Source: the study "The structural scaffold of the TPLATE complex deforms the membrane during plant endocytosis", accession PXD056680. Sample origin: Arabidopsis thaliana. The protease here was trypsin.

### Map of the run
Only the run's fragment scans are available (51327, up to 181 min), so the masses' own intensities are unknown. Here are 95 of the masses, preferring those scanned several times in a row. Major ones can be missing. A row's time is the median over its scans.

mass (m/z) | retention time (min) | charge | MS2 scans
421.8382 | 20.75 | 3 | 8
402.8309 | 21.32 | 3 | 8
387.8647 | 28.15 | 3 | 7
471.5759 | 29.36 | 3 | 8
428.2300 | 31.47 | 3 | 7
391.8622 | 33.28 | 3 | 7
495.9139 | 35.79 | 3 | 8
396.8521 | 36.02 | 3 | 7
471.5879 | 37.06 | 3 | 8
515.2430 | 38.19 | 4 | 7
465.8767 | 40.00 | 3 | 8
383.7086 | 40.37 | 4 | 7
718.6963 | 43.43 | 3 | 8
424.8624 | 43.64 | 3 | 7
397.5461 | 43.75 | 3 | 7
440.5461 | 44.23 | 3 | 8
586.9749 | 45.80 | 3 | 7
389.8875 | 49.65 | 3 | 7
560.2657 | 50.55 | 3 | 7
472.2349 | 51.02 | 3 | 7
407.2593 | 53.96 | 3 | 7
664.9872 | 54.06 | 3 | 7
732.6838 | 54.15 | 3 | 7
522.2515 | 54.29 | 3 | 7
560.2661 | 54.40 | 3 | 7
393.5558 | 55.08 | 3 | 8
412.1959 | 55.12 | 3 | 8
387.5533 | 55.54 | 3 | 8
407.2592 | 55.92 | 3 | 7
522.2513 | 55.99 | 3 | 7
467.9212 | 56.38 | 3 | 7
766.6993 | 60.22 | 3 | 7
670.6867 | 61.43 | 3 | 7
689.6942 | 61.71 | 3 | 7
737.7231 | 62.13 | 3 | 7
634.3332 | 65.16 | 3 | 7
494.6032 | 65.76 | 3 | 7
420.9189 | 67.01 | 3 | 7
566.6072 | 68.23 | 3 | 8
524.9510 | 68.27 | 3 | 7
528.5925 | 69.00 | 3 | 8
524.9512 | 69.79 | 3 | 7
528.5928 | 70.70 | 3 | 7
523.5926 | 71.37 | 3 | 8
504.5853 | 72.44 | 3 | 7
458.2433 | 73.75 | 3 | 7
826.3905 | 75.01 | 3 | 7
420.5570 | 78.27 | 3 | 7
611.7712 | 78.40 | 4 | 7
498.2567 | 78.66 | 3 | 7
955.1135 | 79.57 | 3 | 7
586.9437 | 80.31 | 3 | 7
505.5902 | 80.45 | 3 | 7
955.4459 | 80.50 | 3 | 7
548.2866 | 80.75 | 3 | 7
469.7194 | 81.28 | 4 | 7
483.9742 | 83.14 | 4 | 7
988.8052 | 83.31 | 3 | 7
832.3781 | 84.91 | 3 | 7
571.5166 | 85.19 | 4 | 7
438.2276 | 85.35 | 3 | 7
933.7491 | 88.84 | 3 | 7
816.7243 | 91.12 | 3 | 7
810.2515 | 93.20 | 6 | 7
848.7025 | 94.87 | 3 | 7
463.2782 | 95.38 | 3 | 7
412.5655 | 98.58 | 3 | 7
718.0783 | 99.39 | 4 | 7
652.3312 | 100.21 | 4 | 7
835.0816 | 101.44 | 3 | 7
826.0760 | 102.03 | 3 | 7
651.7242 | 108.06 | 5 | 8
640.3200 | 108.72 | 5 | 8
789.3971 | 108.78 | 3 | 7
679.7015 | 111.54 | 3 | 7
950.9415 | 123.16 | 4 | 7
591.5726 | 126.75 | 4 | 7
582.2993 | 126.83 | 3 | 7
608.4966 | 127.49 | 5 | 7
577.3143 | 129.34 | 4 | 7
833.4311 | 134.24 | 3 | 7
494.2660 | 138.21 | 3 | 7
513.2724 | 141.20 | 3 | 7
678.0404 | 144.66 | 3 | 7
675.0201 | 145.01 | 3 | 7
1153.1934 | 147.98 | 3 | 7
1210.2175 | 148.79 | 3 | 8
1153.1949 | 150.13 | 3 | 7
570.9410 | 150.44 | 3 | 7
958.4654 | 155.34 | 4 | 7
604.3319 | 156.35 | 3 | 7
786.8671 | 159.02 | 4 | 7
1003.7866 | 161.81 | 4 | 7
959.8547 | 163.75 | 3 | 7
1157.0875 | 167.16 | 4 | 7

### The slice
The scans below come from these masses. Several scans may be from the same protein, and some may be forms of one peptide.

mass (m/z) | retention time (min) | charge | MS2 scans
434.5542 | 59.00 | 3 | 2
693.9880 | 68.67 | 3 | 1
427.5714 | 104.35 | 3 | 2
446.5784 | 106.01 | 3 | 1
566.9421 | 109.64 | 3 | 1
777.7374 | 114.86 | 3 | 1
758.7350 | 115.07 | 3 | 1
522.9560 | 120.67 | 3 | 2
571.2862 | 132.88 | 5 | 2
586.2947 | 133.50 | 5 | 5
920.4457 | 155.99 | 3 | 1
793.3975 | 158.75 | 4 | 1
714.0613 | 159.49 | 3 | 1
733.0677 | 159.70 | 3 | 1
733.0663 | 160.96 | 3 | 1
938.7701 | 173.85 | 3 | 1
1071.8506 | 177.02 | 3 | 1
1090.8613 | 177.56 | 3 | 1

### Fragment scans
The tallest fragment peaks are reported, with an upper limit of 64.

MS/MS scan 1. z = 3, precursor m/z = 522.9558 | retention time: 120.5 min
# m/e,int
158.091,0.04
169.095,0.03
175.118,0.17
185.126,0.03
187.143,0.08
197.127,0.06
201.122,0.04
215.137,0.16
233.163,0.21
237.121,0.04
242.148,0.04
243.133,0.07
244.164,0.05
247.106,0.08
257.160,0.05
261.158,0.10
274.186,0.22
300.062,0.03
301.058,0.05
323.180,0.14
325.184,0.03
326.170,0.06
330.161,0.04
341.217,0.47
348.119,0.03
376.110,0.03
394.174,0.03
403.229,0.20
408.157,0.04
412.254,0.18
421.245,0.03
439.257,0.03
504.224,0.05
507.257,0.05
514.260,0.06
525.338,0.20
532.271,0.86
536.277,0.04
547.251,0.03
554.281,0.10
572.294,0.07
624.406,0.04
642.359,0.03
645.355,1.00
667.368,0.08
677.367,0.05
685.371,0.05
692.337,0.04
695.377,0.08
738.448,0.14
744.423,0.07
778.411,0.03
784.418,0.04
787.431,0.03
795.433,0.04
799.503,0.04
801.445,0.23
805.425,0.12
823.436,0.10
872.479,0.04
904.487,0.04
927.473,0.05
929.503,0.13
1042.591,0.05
Rank 1: LFYTLGAGVIEEVR
Chance of being right: 99%
Protein: Oligouridylate-binding protein 1A (UBP1A, Q9SYG4)
Explained peaks: 645.36 (y5); 532.27 (y4); 341.22 (AGVI internal); 801.45 (y7); 274.19 (y2); 233.16 (a2); 403.23 (y3); 175.12 (y1); 215.14 (TL internal); 323.18 (y5 2+); 929.50 (y9); 805.43 (b8-H2O); 823.44 (b8); 261.16 (b2); 695.38 (b6); 187.14 (TL-CO internal); 744.42 (y6); 243.13 (IE internal); 197.13 (TL-H2O internal); 514.26 (y4-H2O); 677.37 (b6-H2O); 1042.59 (y10); 507.26 (b4-H2O); 257.16 (y2-NH3); 872.48 (y8); 795.43 (a8); 904.49 (b9-H2O); 242.15 (LGA internal); 784.42 (y7-NH3); 158.09 (y1-NH3)

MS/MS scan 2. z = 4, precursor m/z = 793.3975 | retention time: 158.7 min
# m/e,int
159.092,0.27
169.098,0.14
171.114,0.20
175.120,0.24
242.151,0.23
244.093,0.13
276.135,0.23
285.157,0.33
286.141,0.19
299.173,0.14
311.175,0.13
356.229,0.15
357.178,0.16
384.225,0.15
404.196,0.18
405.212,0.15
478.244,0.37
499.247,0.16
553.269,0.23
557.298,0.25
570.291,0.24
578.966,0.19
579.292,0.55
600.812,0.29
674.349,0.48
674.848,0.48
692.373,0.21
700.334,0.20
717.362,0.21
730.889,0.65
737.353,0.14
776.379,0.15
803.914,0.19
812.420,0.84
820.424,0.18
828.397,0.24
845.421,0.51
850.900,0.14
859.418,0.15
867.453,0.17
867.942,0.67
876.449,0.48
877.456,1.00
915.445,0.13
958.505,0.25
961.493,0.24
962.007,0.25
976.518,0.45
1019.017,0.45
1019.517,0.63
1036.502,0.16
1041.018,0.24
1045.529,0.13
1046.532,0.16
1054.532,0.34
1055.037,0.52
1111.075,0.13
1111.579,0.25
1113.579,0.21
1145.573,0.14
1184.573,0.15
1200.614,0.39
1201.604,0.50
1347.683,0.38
Rank 1: LGNVDAFQLADGLQYIFSH[+57.0215]VGQLTGMYR
Chance of being right: 30%
Other possibilities: LGNVDAFQLADGLQYIFSHVGQLTGM[+57.0215]YR (5%)
The fragments leave the site open.
Protein: Pre-mRNA-processing-splicing factor 8A (PRP8A, Q9SSD2) (or a close relative), if the peptide is right
Explained peaks for the leading candidate: 845.42 (b8); 285.16 (b3); 958.51 (b9); 570.29 (b6); 175.12 (y1); 828.40 (b8-NH3); 553.27 (b6-NH3); 717.36 (b7); 700.33 (b7-NH3); 171.11 (b2); 286.14 (VDA internal); 357.18 (LADG internal); 384.23 (b4); 356.23 (a4); 405.21 (LQY internal); 1184.57 (b12-NH3); 299.17 (GLQ internal); 244.09 (ADG internal)

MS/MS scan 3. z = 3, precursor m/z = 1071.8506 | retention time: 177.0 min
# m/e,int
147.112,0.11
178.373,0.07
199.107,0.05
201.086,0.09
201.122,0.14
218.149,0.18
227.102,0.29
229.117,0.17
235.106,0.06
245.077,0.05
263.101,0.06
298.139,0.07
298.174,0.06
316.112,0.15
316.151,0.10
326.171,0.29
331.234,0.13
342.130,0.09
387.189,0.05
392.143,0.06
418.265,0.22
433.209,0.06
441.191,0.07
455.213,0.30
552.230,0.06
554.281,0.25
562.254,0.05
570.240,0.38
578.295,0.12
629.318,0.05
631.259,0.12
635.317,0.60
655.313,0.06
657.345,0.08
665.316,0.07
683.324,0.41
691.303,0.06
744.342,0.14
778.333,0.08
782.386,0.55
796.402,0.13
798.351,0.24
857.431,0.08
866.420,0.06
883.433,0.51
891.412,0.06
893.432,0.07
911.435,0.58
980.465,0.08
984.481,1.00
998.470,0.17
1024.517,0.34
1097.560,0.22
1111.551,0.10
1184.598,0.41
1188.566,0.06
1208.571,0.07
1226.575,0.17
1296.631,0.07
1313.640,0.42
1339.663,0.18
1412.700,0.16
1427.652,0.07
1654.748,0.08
Rank 1: LDPEVEDILSDIAEDFVESITTFGC[+57.0215]SLAK
Chance of being right: 99%
Protein: Transcription initiation factor TFIID subunit 12 (TAF12, Q9SR71)
Explained peaks: 984.48 (y9); 635.32 (y6); 911.44 (b8); 782.39 (y7); 883.43 (y8); 1313.64 (y12); 1184.60 (y11); 683.32 (b6); 570.24 (PEVED internal); 1024.52 (b9); 455.21 (b4); 326.17 (b3); 227.10 (PE internal); 554.28 (b5); 798.35 (b7); 1097.56 (y10); 418.27 (y4); 218.15 (y2); 1339.66 (b12); 229.12 (b2); 1226.58 (b11); 1412.70 (y13); 316.11 (AED internal); 201.12 (a2); 331.23 (y3); 578.30 (y5); 147.11 (y1); 1111.55 (b10); 316.15 (LSD internal); 201.09 (AE internal); 342.13 (DPE internal); 298.14 (LSD-H2O internal); 1208.57 (b11-H2O); 665.32 (b6-H2O); 893.43 (b8-H2O); 263.10 (DF internal); 298.17 (a3); 392.14 (EDF internal); 235.11 (DF-CO internal); 387.19 (SDIA internal); 245.08 (ED internal); 199.11 (PE-CO internal)

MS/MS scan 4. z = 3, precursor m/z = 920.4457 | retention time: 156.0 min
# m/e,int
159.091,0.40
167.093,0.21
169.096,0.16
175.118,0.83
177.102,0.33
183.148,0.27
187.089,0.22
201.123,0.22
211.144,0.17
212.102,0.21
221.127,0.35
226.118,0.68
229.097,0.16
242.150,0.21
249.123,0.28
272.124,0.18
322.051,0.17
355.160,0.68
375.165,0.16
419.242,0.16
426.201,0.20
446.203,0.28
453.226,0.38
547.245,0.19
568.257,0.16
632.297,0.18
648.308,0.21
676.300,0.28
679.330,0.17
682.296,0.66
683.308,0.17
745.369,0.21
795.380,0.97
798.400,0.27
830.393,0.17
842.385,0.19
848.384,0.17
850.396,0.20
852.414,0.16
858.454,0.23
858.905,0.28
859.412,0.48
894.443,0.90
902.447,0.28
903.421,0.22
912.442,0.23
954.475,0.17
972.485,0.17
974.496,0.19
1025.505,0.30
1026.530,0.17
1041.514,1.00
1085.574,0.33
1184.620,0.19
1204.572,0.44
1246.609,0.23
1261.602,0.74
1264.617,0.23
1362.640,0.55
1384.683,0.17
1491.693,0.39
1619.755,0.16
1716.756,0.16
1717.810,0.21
Rank 1: TFSQTFFLAPQETGYFVLNDMFR
Chance of being right: 99%
Protein: Nuclear transport factor 2 (NTF2) family protein with RNA binding (RRM-RBD-RNP motifs) domain-containing protein (At3g25150, F4J8X6)
Explained peaks: 1041.51 (y8); 795.38 (y6); 894.44 (y7); 175.12 (y1); 1261.60 (y10); 355.16 (PQE internal); 226.12 (PQ internal); 682.30 (y5); 1362.64 (y11); 859.41 (y14 2+ isotope); 1204.57 (y9); 1491.69 (y12); 453.23 (y3); 221.13 (a2); 1025.51 (b9-H2O); 446.20 (b4-H2O); 249.12 (b2); 858.91 (y14 2+); 426.20 (APQE internal); 850.40 (y14-NH3 2+); 547.25 (b5-H2O); 972.49 (b8); 954.48 (b8-H2O); 568.26 (y4); 1619.76 (y13); 169.10 (AP internal)

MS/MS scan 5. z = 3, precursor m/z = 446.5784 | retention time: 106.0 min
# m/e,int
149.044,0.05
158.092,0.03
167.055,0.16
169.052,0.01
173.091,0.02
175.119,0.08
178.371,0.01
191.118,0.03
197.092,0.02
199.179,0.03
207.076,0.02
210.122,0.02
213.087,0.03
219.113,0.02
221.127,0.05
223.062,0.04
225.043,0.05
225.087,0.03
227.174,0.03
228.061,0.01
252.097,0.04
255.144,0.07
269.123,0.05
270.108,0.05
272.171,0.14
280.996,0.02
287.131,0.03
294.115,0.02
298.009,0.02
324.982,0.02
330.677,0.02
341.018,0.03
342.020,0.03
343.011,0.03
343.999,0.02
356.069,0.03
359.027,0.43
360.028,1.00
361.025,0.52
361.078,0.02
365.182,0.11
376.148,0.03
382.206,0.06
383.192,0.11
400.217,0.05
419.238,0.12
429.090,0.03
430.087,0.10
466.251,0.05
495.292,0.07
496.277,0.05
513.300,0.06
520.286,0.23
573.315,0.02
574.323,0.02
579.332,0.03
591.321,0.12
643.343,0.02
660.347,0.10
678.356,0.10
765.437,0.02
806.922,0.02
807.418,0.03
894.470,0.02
Rank 1: [+57.0215]-QTLLFSATFPR
Chance of being right: 60%
Protein: DEAD-box ATP-dependent RNA helicase 37 (RH37, Q84W89), if the peptide is right
Explained peaks: 520.29 (y4); 272.17 (y2); 419.24 (y3); 591.32 (y5); 383.19 (b3-NH3); 678.36 (y6); 660.35 (y6-H2O); 175.12 (y1); 255.14 (y2-NH3); 495.29 (b4-H2O); 382.21 (b3-H2O); 513.30 (b4); 270.11 (b2-NH3); 400.22 (b3); 269.12 (b2-H2O); 496.28 (b4-NH3); 158.09 (a1); 287.13 (b2); 807.42 (y7-H2O); 573.32 (y5-H2O); 330.68 (y6-H2O 2+); 643.34 (b5-NH3); 210.12 (y3 2+)

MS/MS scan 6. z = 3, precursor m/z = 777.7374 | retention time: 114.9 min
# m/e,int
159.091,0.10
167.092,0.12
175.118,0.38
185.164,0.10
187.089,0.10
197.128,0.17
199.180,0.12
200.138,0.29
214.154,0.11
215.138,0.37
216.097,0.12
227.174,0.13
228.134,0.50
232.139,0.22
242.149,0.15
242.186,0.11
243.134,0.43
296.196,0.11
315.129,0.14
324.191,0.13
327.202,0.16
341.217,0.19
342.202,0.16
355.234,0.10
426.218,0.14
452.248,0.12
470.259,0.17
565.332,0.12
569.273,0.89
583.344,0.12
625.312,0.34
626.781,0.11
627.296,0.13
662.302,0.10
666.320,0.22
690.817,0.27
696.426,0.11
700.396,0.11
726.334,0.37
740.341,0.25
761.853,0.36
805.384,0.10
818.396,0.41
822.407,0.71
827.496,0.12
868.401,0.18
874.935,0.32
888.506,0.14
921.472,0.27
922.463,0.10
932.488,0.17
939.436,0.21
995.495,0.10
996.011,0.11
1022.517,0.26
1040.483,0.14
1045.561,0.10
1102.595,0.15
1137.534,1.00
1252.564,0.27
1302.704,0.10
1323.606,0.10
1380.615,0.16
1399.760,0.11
Rank 1: ELVQILLAAGADPTAQDAQH[+57.0215]GR
Chance of being right: 90%
Protein: E3 ubiquitin-protein ligase KEG (KEG, Q9FY48)
Explained peaks: 1137.53 (y10); 569.27 (y10 2+); 228.13 (VQ internal); 243.13 (b2); 818.40 (y16 2+); 175.12 (y1); 726.33 (y14 2+); 215.14 (a2); 761.85 (y15 2+); 625.31 (y5); 874.94 (y17 2+); 200.14 (VQ-CO internal); 690.82 (y13 2+); 1252.56 (y11); 740.34 (y6); 232.14 (y2); 939.44 (y8); 341.22 (LVQ internal); 868.40 (y7); 470.26 (b4); 1380.62 (y13); 342.20 (b3); 242.15 (QI internal); 1040.48 (y9); 315.13 (AQD internal); 426.22 (y3); 324.19 (b3-H2O); 227.17 (IL internal); 452.25 (b4-H2O); 583.34 (b5); 199.18 (IL-CO internal); 565.33 (b5-H2O); 626.78 (y11 2+); 696.43 (b6); 214.15 (QI-CO internal); 922.46 (y18-H2O 2+); 995.50 (y19 2+); 662.30 (y12 2+); 1323.61 (y12); 355.23 (QIL internal)

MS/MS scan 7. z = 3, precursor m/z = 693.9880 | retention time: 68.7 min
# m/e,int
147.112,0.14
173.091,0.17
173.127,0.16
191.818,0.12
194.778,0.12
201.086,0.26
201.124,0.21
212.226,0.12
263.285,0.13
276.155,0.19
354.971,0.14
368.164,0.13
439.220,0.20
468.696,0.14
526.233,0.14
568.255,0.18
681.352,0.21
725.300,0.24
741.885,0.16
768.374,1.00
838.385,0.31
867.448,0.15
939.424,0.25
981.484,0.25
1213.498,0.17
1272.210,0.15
Rank 1: AENC[+57.0215]HILTC[+57.0215]NVSLEYEK
Chance of being right: 99%
Protein: T-complex protein 1 subunit zeta 1 (CCT6A, Q9M888) (or a close relative)
Explained peaks: 768.37 (y6); 838.39 (b7); 201.09 (b2); 939.42 (b8); 981.48 (y8); 725.30 (b6); 201.12 (SL internal); 439.22 (y3); 276.16 (y2); 568.26 (y4); 1213.50 (b10); 173.09 (a2); 173.13 (SL-CO internal); 867.45 (y7); 147.11 (y1)

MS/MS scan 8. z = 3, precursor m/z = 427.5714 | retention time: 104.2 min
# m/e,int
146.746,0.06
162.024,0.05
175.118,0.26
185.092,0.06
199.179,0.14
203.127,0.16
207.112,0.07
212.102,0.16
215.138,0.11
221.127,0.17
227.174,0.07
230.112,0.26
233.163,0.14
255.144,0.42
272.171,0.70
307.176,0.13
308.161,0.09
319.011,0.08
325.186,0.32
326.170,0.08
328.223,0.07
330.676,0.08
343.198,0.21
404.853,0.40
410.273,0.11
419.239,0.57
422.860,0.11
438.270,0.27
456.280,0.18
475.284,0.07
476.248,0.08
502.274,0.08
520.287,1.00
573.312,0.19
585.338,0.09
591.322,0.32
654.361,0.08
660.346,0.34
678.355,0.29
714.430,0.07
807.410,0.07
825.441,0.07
Rank 1: QTLLFSATFPR
Chance of being right: 99%
Protein: DEAD-box ATP-dependent RNA helicase 37 (RH37, Q84W89)
Explained peaks: 520.29 (y4); 272.17 (y2); 419.24 (y3); 255.14 (y2-NH3); 660.35 (y6-H2O); 591.32 (y5); 325.19 (b3-H2O); 678.36 (y6); 438.27 (b4-H2O); 175.12 (y1); 230.11 (b2); 343.20 (b3); 573.31 (y5-H2O); 456.28 (b4); 212.10 (b2-H2O); 199.18 (LL-CO internal); 215.14 (TL internal); 585.34 (b5-H2O); 326.17 (b3-NH3); 502.27 (y4-H2O); 330.68 (y6-H2O 2+); 227.17 (LL internal); 807.41 (y7-H2O); 328.22 (TLL internal)

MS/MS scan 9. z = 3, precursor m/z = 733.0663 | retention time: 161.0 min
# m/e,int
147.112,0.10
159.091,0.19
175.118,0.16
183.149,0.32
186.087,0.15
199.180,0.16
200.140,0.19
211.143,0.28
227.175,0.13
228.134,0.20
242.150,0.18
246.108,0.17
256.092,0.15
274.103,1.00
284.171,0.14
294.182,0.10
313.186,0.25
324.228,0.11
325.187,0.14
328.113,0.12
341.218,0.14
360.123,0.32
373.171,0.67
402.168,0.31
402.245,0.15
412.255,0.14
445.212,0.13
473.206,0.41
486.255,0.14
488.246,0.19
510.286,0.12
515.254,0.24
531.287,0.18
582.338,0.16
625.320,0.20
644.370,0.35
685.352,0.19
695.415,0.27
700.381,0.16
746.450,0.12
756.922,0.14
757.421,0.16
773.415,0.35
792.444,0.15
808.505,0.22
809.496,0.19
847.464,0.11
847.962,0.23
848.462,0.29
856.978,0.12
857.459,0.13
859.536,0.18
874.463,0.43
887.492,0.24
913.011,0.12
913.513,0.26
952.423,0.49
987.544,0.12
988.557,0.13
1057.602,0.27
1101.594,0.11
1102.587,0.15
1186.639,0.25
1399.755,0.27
Rank 1: [+57.0215]-TDVIQALGGVEGILEHTLFK
Chance of being right: 70%
Protein: Pre-mRNA-processing-splicing factor 8A (PRP8A, Q9SSD2) (or a close relative), if the peptide is right
Explained peaks: 274.10 (b2); 373.17 (b3); 848.46 (y16-NH3 2+ isotope); 1399.76 (y13); 1057.60 (y9); 313.19 (IQA internal); 1186.64 (y10); 887.49 (y7); 847.96 (y16-NH3 2+); 228.13 (LGG internal); 685.35 (b6); 242.15 (ALG internal); 246.11 (a2); 700.38 (y13 2+); 757.42 (y14 2+ isotope); 792.44 (y15 2+); 256.09 (b2-H2O); 756.92 (y14 2+); 341.22 (VIQ internal); 412.26 (VIQA internal); 486.26 (b4); 913.01 (y17 2+); 847.46 (y16-H2O 2+); 294.18 (y2); 147.11 (y1)

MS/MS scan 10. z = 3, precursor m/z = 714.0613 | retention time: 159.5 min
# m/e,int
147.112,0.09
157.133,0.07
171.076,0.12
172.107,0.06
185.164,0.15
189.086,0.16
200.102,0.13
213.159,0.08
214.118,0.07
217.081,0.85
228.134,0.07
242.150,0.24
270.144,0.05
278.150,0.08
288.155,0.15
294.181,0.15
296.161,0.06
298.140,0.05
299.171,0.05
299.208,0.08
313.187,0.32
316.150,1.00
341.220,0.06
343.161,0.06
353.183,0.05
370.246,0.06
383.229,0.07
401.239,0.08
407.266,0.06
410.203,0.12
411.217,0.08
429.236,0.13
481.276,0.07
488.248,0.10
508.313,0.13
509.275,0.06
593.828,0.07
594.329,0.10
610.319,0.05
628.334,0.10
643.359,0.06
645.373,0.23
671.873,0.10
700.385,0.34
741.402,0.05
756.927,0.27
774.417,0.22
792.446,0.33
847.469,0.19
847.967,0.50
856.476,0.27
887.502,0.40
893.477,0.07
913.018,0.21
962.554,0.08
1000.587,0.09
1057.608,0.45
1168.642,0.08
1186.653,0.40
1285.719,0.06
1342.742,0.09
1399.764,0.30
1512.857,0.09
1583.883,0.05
Rank 1: TDVIQALGGVEGILEHTLFK
Chance of being right: 99%
Protein: Pre-mRNA-processing-splicing factor 8A (PRP8A, Q9SSD2) (or a close relative)
Explained peaks: 316.15 (b3); 217.08 (b2); 847.97 (y16-NH3 2+); 1057.61 (y9); 887.50 (y7); 1186.65 (y10); 700.39 (y13 2+); 792.45 (y15 2+); 313.19 (IQA internal); 1399.76 (y13); 856.48 (y16 2+); 756.93 (y14 2+); 242.15 (IQ internal); 645.37 (y5); 774.42 (y6); 913.02 (y17 2+); 847.47 (y16-H2O 2+); 189.09 (a2); 294.18 (y2); 288.16 (a3); 185.16 (VI-CO internal); 429.24 (b4); 200.10 (QA internal); 508.31 (y4); 628.33 (b6); 671.87 (y12 2+); 594.33 (y10 2+ isotope); 1512.86 (y14); 147.11 (y1); 1000.59 (y8); 1342.74 (y12); 962.55 (y18 2+); 213.16 (VI internal); 401.24 (a4); 1168.64 (y10-H2O); 214.12 (GGV internal); 593.83 (y10 2+); 228.13 (LGG internal); 407.27 (y3); 1285.72 (y11); 341.22 (VIQ internal); 343.16 (GGVE internal); 172.11 (QA-CO internal); 643.36 (y11 2+); 1583.88 (y15); 298.14 (b3-H2O); 610.32 (b6-H2O); 299.17 (ALGG internal)

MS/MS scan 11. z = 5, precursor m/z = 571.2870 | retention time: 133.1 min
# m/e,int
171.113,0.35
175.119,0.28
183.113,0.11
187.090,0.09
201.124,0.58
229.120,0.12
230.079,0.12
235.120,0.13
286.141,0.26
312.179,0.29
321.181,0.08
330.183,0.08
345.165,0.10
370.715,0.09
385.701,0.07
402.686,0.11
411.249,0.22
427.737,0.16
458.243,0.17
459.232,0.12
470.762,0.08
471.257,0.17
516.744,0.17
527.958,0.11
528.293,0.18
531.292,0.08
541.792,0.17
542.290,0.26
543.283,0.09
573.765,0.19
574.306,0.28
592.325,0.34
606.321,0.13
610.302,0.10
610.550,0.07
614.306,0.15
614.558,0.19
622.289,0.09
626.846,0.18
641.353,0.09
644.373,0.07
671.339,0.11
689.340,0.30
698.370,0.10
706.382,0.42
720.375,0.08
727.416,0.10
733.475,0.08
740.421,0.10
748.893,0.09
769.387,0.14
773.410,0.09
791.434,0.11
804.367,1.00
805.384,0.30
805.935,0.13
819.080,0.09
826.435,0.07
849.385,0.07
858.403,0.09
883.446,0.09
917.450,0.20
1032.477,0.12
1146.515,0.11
Rank 1: GLDIPHVAHVVNFD[-18.0106]LPNDIDDYVHR
Chance of being right: 85%
Protein: DEAD-box ATP-dependent RNA helicase 37 (RH37, Q84W89) (or a close relative)
Explained peaks: 804.37 (y6); 201.12 (LD-CO internal); 171.11 (b2); 689.34 (y5); 312.18 (y2); 175.12 (y1); 574.31 (y4); 542.29 (PHVAH internal); 286.14 (b3); 411.25 (y3); 917.45 (y7); 573.77 (y9 2+); 626.85 (b12 2+); 516.74 (y8 2+); 235.12 (PH internal); 230.08 (ND internal); 1032.48 (y8); 229.12 (LD internal); 459.23 (y7 2+); 1146.52 (y9); 402.69 (y6 2+); 641.35 (PHVAHV internal); 622.29 (y10 2+); 748.89 (b14 2+); 849.39 (y14-NH3 2+)

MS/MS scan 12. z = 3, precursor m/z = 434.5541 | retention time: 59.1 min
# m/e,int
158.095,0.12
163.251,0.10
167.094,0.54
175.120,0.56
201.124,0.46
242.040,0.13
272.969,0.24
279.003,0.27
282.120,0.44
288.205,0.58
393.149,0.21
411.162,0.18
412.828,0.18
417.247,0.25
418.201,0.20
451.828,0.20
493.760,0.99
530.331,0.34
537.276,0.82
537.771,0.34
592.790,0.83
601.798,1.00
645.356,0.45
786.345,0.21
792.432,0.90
Rank 1: VESH[+57.0215]FDLELR
Chance of being right: 90%
Protein: Pre-mRNA-processing-splicing factor 8A (PRP8A, Q9SSD2) (or a close relative)
Explained peaks: 601.80 (y9 2+); 493.76 (y7 2+); 792.43 (y6); 592.79 (y9-H2O 2+); 537.28 (y8 2+); 288.21 (y2); 175.12 (y1); 201.12 (a2); 645.36 (y5); 282.12 (SH[+57.0215] internal); 530.33 (y4); 417.25 (y3); 411.16 (ESH[+57.0215] internal); 158.10 (y1-NH3)

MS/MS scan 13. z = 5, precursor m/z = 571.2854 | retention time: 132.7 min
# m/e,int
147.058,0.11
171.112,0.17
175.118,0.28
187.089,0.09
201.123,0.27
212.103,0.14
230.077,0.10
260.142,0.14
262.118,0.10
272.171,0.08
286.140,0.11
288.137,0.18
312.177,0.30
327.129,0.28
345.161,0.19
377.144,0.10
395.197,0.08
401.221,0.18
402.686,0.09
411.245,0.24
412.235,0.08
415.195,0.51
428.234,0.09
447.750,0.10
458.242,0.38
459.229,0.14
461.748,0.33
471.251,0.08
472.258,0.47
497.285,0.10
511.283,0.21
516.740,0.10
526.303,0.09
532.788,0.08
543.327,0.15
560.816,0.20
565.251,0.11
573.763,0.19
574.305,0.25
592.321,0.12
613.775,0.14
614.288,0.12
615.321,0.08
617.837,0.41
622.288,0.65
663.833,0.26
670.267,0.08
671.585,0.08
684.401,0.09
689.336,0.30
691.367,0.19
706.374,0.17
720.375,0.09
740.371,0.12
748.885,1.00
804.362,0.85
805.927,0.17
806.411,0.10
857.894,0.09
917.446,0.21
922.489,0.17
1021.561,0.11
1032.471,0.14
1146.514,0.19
Rank 1: GLD[-18.0106]IPHVAHVVNFDLPNDIDDYVHR
Chance of being right: 40%
Protein: DEAD-box ATP-dependent RNA helicase 37 (RH37, Q84W89) (or a close relative), if the peptide is right
Explained peaks: 748.89 (b14 2+); 804.36 (y6); 622.29 (y10 2+); 415.20 (y10 3+); 617.84 (b12 2+); 461.75 (b9 2+); 312.18 (y2); 689.34 (y5); 327.13 (PND internal); 175.12 (y1); 574.31 (y4); 411.25 (y3); 511.28 (b10 2+); 917.45 (y7); 560.82 (b11 2+); 691.37 (b13 2+); 573.76 (y9 2+); 1146.51 (y9); 171.11 (b2); 922.49 (b9); 1032.47 (y8); 613.78 (y10-NH3 2+); 212.10 (PN internal); 459.23 (y7 2+); 740.37 (b14-NH3 2+); 1021.56 (b10); 565.25 (y9-NH3 2+); 230.08 (ND internal); 377.14 (NFD internal); 262.12 (NF internal); 516.74 (y8 2+); 857.89 (y14-H2O 2+); 402.69 (y6 2+); 670.27 (PNDIDD internal); 615.32 (b6)

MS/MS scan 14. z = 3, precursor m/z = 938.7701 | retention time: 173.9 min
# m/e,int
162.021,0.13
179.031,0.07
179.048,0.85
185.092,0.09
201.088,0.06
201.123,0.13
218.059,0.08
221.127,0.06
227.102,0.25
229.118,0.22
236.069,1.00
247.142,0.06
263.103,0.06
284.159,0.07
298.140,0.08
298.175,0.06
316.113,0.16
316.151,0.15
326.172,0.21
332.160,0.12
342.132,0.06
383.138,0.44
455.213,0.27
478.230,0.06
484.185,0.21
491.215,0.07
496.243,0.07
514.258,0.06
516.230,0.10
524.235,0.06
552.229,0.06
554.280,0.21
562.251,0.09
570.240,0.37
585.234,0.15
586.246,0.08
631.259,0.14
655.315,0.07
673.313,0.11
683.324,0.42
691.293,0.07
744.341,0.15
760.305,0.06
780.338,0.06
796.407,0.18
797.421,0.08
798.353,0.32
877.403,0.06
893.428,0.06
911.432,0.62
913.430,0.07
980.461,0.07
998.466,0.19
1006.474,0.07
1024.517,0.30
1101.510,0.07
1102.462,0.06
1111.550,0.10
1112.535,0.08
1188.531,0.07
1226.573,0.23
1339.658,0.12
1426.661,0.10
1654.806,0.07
Against scan 3, this peptide measures about 399.24 Da lighter. Shared peaks include scan 3's b5, b6, b7, b8, b9, b10, b11 and b12. Shifted by that mass: scan 3's y5 to 179.05 (y1 here), y6 to 236.07 (y2 here), y7 to 383.14 (y3 here), y8 to 484.19 (y4 here), y9 to 585.23 (y5 here).
Rank 1: LDPEVEDILSDIAEDFVESITTFGC[+57.0215]
Chance of being right: 99%
Protein: Transcription initiation factor TFIID subunit 12 (TAF12, Q9SR71)
Explained peaks: 236.07 (y2); 179.05 (y1); 911.43 (b8); 383.14 (y3); 683.32 (b6); 570.24 (PEVED internal); 798.35 (b7); 1024.52 (b9); 455.21 (b4); 227.10 (PE internal); 1226.57 (b11); 229.12 (b2); 554.28 (b5); 326.17 (b3); 484.19 (y4); 316.11 (AED internal); 585.23 (y5); 316.15 (LSD internal); 201.12 (a2); 1339.66 (b12); 1111.55 (b10); 298.14 (LSD-H2O internal); 218.06 (y2-H2O); 491.22 (EDFV internal); 201.09 (AE internal); 342.13 (DPE internal); 780.34 (b7-H2O); 298.18 (a3); 263.10 (DF internal); 893.43 (b8-H2O); 247.14 (FV internal)

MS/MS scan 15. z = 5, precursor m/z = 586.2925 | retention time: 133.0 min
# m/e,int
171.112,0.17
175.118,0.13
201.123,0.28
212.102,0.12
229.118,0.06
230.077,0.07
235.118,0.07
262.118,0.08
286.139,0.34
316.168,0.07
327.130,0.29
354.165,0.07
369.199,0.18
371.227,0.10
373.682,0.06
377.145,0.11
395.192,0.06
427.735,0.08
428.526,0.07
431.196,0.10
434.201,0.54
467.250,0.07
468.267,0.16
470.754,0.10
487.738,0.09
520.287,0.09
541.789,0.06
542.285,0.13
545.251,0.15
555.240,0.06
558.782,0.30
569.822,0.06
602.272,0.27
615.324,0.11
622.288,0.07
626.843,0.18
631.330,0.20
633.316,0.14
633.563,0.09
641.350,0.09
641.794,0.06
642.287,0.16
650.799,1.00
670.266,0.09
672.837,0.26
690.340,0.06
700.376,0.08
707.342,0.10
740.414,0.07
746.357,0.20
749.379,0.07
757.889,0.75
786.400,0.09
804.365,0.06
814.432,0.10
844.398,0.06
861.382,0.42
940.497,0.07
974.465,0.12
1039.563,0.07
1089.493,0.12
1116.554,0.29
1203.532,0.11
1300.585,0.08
Relative to scan 11, the neutral mass is about 75.03 Da heavier. The peaks in common include that scan's b2, b3, b12 2+ and y1.
Rank 1: GLDIPHVAHVVNFDLPNDIDDYVH[+57.0215]R
Chance of being right: 90%
Protein: DEAD-box ATP-dependent RNA helicase 37 (RH37, Q84W89) (or a close relative)
Explained peaks: 650.80 (y10 2+); 757.89 (b14 2+); 434.20 (y10 3+); 861.38 (y6); 286.14 (b3); 327.13 (PND internal); 201.12 (LD-CO internal); 602.27 (y9 2+); 746.36 (y5); 631.33 (y4); 626.84 (b12 2+); 369.20 (y2); 171.11 (b2); 642.29 (y10-NH3 2+); 468.27 (y3); 545.25 (y8 2+); 175.12 (y1); 542.29 (PHVAH internal); 212.10 (PN internal); 1089.49 (y8); 974.47 (y7); 615.32 (b6-H2O); 377.15 (NFD internal); 1203.53 (y9); 707.34 (y11 2+); 431.20 (y6 2+); 470.75 (b9 2+); 814.43 (b15 2+); 641.35 (PHVAHV internal); 670.27 (PNDIDD internal); 520.29 (b10 2+); 487.74 (y7 2+); 1300.59 (y10); 262.12 (NF internal); 700.38 (b13 2+); 230.08 (ND internal); 235.12 (PH internal); 316.17 (y4 2+); 1039.56 (b10); 940.50 (b9); 749.38 (b14-NH3 2+); 467.25 (b13 3+); 569.82 (b11 2+); 229.12 (LD internal); 373.68 (y5 2+); 641.79 (y10-H2O 2+); 555.24 (PNDID internal)

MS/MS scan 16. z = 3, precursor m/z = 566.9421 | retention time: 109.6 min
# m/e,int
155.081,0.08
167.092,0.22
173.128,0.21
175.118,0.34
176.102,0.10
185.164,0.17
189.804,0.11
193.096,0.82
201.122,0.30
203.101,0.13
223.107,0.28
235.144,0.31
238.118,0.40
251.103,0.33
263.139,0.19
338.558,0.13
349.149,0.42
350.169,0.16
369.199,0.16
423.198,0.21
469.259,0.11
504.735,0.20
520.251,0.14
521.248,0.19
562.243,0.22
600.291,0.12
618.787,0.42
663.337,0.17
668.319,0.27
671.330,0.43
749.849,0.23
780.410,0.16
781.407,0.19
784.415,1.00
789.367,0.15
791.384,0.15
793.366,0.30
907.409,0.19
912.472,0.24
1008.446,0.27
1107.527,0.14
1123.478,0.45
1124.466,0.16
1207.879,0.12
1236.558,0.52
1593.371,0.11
Rank 1: ISYVLDTEDFFH[+57.0215]R
Chance of being right: 90%
Protein: Paired amphipathic helix protein Sin3-like 2 (SNL2, Q9LFQ3)
Explained peaks: 1236.56 (y9); 1123.48 (y8); 618.79 (y9 2+); 175.12 (y1); 793.37 (y12 2+); 201.12 (b2); 668.32 (y10 2+); 1008.45 (y7); 749.85 (y11 2+); 562.24 (y8 2+); 173.13 (a2); 504.74 (y7 2+); 907.41 (y6); 663.34 (y4); 369.20 (y2); 350.17 (SYV internal)

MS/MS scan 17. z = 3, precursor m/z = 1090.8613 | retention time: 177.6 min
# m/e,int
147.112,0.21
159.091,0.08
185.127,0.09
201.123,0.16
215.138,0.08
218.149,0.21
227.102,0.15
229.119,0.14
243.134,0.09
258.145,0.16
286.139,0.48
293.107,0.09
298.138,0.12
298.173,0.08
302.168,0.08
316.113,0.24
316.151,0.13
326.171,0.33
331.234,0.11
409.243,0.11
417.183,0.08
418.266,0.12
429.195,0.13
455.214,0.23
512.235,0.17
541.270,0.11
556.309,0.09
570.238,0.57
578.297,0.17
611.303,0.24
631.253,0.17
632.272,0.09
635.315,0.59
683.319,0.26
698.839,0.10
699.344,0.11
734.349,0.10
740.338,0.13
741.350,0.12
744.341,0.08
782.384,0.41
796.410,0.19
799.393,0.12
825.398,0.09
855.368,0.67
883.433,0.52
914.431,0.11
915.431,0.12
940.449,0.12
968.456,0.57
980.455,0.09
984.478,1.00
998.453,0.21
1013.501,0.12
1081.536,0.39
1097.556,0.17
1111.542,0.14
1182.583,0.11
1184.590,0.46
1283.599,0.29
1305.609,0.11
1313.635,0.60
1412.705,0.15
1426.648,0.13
Against scan 3, this peptide measures about 57.03 Da heavier. Shared peaks include that scan's y6, y7, y8, y9, y10, y11, y12 and y13. Shifted by that mass: scan 3's b4 to 512.24, b5 to 611.30, b7 to 855.37, b8 to 968.46, b9 to 1081.54.
Rank 1: [+57.0215]-LDPEVEDILSDIAEDFVESITTFGC[+57.0215]SLAK
Chance of being right: 50%
Other possibilities: LDPE[+57.0215]VEDILSDIAEDFVESITTFGC[+57.0215]SLAK (15%); LD[+57.0215]PEVEDILSDIAEDFVESITTFGC[+57.0215]SLAK (5%)
The fragments leave the site open.
Protein: Transcription initiation factor TFIID subunit 12 (TAF12, Q9SR71), if the peptide is right
Explained peaks for the leading candidate: 984.48 (y9); 855.37 (b7); 1313.64 (y12); 635.32 (y6); 570.24 (PEVED internal); 968.46 (b8); 883.43 (y8); 286.14 (b2); 1184.59 (y11); 782.38 (y7); 1081.54 (b9); 326.17 (PEV internal); 1283.60 (b11); 683.32 (PEVEDI internal); 611.30 (b5); 316.11 (AED internal); 455.21 (PEVE internal); 218.15 (y2); 147.11 (y1); 578.30 (y5); 512.24 (b4); 1097.56 (y10); 201.12 (y2-NH3); 258.15 (a2); 1412.71 (y13); 227.10 (PE internal); 229.12 (EV internal); 316.15 (LSD internal); 429.20 (DIAE internal); 740.34 (b6); 418.27 (y4); 298.14 (LSD-H2O internal); 331.23 (y3); 185.13 (IA internal); 302.17 (SIT internal); 215.14 (IT internal)

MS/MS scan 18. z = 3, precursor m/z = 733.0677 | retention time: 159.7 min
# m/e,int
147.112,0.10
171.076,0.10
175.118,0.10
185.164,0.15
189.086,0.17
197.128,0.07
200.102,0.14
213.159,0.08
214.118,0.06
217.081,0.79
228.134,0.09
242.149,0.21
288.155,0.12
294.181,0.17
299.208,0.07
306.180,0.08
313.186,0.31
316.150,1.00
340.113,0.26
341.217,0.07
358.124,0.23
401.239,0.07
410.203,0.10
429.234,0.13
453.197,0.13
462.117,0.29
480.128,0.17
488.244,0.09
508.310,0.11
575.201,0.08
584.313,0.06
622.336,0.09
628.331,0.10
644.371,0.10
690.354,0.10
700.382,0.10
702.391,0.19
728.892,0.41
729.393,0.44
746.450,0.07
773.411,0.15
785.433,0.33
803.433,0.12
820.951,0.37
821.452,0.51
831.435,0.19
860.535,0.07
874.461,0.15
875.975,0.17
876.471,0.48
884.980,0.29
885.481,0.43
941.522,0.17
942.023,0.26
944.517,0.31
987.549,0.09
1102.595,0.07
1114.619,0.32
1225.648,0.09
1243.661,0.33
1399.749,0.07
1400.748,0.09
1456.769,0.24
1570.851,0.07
Against scan 10, the neutral mass is about 57.02 Da heavier. Shared peaks include scan 10's b2, b3, b4, b6, y1, y2 and y4. Shifted by that mass: that scan's y5 to 702.39, y6 to 831.44, y7 to 944.52, y9 to 1114.62, y10 to 1243.66.
Rank 1: TDVIQALGGVEGILEH[+57.0215]TLFK
Chance of being right: 90%
Protein: Pre-mRNA-processing-splicing factor 8A (PRP8A, Q9SSD2) (or a close relative)
Explained peaks: 316.15 (b3); 217.08 (b2); 821.45 (y15 2+ isotope); 876.47 (y16-NH3 2+); 729.39 (y13 2+ isotope); 885.48 (y16 2+ isotope); 728.89 (y13 2+); 820.95 (y15 2+); 785.43 (y14 2+); 1243.66 (y10); 1114.62 (y9); 944.52 (y7); 313.19 (IQA internal); 884.98 (y16 2+); 942.02 (y17 2+ isotope); 1456.77 (y13); 242.15 (IQ internal); 702.39 (y5); 831.44 (y6); 294.18 (y2); 189.09 (a2); 941.52 (y17 2+); 875.98 (y16-H2O 2+); 185.16 (VI-CO internal); 200.10 (QA internal); 429.23 (b4); 288.16 (a3); 508.31 (y4); 700.38 (y12 2+); 628.33 (b6); 147.11 (y1); 622.34 (y10 2+); 228.13 (LGG internal); 1400.75 (y12 isotope); 1225.65 (y10-H2O); 213.16 (VI internal); 401.24 (a4); 1399.75 (y12); 341.22 (VIQ internal); 214.12 (GGV internal)

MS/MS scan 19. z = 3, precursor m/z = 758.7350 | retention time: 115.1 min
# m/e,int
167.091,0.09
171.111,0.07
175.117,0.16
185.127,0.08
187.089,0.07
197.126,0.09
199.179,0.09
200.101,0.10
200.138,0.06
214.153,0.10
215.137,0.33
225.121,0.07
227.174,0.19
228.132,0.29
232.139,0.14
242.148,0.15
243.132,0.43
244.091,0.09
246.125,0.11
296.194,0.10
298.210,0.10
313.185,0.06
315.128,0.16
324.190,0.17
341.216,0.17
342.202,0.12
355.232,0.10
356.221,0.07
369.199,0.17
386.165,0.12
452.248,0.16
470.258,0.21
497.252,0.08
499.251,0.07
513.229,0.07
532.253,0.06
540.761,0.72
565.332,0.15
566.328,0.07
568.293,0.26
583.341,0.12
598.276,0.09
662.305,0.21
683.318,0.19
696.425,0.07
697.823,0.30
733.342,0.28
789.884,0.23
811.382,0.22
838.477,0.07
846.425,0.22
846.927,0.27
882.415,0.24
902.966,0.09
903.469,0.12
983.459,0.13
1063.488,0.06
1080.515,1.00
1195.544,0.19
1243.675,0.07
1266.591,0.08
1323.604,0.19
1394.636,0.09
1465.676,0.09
Compared with scan 6, the neutral mass is about 57.01 Da lighter. Shared peaks include that scan's b2, b3, b4, b5, b6, y1 and y2. Shifted by that mass: scan 6's y5 to 568.29, y6 to 683.32, y7 to 811.38, y8 to 882.42, y9 to 983.46.
Rank 1: ELVQILLAAGADPTAQDAQHGR
Chance of being right: 99%
Protein: E3 ubiquitin-protein ligase KEG (KEG, Q9FY48)
Explained peaks: 1080.52 (y10); 540.76 (y10 2+); 243.13 (b2); 215.14 (a2); 697.82 (y14 2+); 228.13 (VQ internal); 733.34 (y15 2+); 846.93 (y17 2+ isotope); 568.29 (y5); 882.42 (y8); 789.88 (y16 2+); 811.38 (y7); 846.43 (y17 2+); 662.31 (y13 2+); 470.26 (b4); 1195.54 (y11); 1323.60 (y13); 227.17 (IL internal); 683.32 (y6); 324.19 (b3-H2O); 341.22 (LVQ internal); 369.20 (y3); 315.13 (AQD internal); 452.25 (b4-H2O); 175.12 (y1); 242.15 (QI internal); 565.33 (b5-H2O); 232.14 (y2); 983.46 (y9); 386.17 (AQDA internal); 583.34 (b5); 903.47 (y18 2+ isotope); 342.20 (b3); 214.15 (QI-CO internal); 298.21 (LLA internal); 200.10 (AQ internal); 355.23 (QIL internal); 598.28 (y11 2+); 199.18 (IL-CO internal); 1465.68 (y15); 902.97 (y18 2+); 1394.64 (y14); 244.09 (QD internal); 497.25 (y4); 1266.59 (y12); 185.13 (LA internal); 513.23 (PTAQD internal); 225.12 (b2-H2O); 696.43 (b6); 200.14 (VQ-CO internal); 532.25 (y10-NH3 2+); 1063.49 (y10-NH3); 313.19 (LAAG internal)

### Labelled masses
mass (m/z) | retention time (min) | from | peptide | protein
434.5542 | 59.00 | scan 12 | VESH[+57.0215]FDLELR | PRP8A (or a close relative)
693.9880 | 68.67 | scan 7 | AENC[+57.0215]HILTC[+57.0215]NVSLEYEK | CCT6A (or a close relative)
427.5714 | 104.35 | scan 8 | QTLLFSATFPR | RH37
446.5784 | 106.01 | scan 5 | [+57.0215]-QTLLFSATFPR (uncertain) | RH37, if the peptide is right
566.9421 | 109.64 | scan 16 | ISYVLDTEDFFH[+57.0215]R | SNL2
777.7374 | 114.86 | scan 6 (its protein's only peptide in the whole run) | ELVQILLAAGADPTAQDAQH[+57.0215]GR | KEG (rests on one peptide)
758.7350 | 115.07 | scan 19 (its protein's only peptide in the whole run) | ELVQILLAAGADPTAQDAQHGR | KEG (rests on one peptide)
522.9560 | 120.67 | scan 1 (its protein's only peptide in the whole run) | LFYTLGAGVIEEVR | UBP1A (rests on one peptide)
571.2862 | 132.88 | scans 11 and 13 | GLDIPHVAHVVNFD[-18.0106]LPNDIDDYVHR | RH37 (or a close relative)
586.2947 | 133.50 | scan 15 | GLDIPHVAHVVNFDLPNDIDDYVH[+57.0215]R | RH37 (or a close relative)
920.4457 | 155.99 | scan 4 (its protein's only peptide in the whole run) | TFSQTFFLAPQETGYFVLNDMFR | Nuclear transport factor 2 (NTF2) family protein with RNA binding (RRM-RBD-RNP motifs) domain-containing protein (F4J8X6) (rests on one peptide)
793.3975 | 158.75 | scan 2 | LGNVDAFQLADGLQYIFSH[+57.0215]VGQLTGMYR (only a guess) | PRP8A (or a close relative), if the peptide is right
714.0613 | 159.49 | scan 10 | TDVIQALGGVEGILEHTLFK | PRP8A (or a close relative)
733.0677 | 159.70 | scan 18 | TDVIQALGGVEGILEH[+57.0215]TLFK | PRP8A (or a close relative)
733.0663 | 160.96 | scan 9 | [+57.0215]-TDVIQALGGVEGILEHTLFK (uncertain) | PRP8A (or a close relative), if the peptide is right
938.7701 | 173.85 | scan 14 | LDPEVEDILSDIAEDFVESITTFGC[+57.0215] | TAF12
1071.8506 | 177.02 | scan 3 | LDPEVEDILSDIAEDFVESITTFGC[+57.0215]SLAK | TAF12
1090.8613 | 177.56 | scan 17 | [+57.0215]-LDPEVEDILSDIAEDFVESITTFGC[+57.0215]SLAK (uncertain) | TAF12, if the peptide is right

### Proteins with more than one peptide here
- Scans 3 and 14: 2 peptides of Transcription initiation factor TFIID subunit 12 (TAF12, Q9SR71). These scans cover residues 418-446 of its 539 residues. Scan 17 may belong here too.
- Scans 8, 11 and 15: 2 peptides of DEAD-box ATP-dependent RNA helicase 37 (RH37, Q84W89). These scans cover residues 348-358 and 481-505 of its 633 residues. 1 of the peptides could also come from a close relative. Scans 5 and 13 may belong here too.
- Scans 10, 12 and 18: 2 peptides of Pre-mRNA-processing-splicing factor 8A (PRP8A, Q9SSD2). These scans cover residues 700-709 and 1496-1515 of its 2359 residues. Each could also come from a close relative. Scans 2 and 9 may belong here too.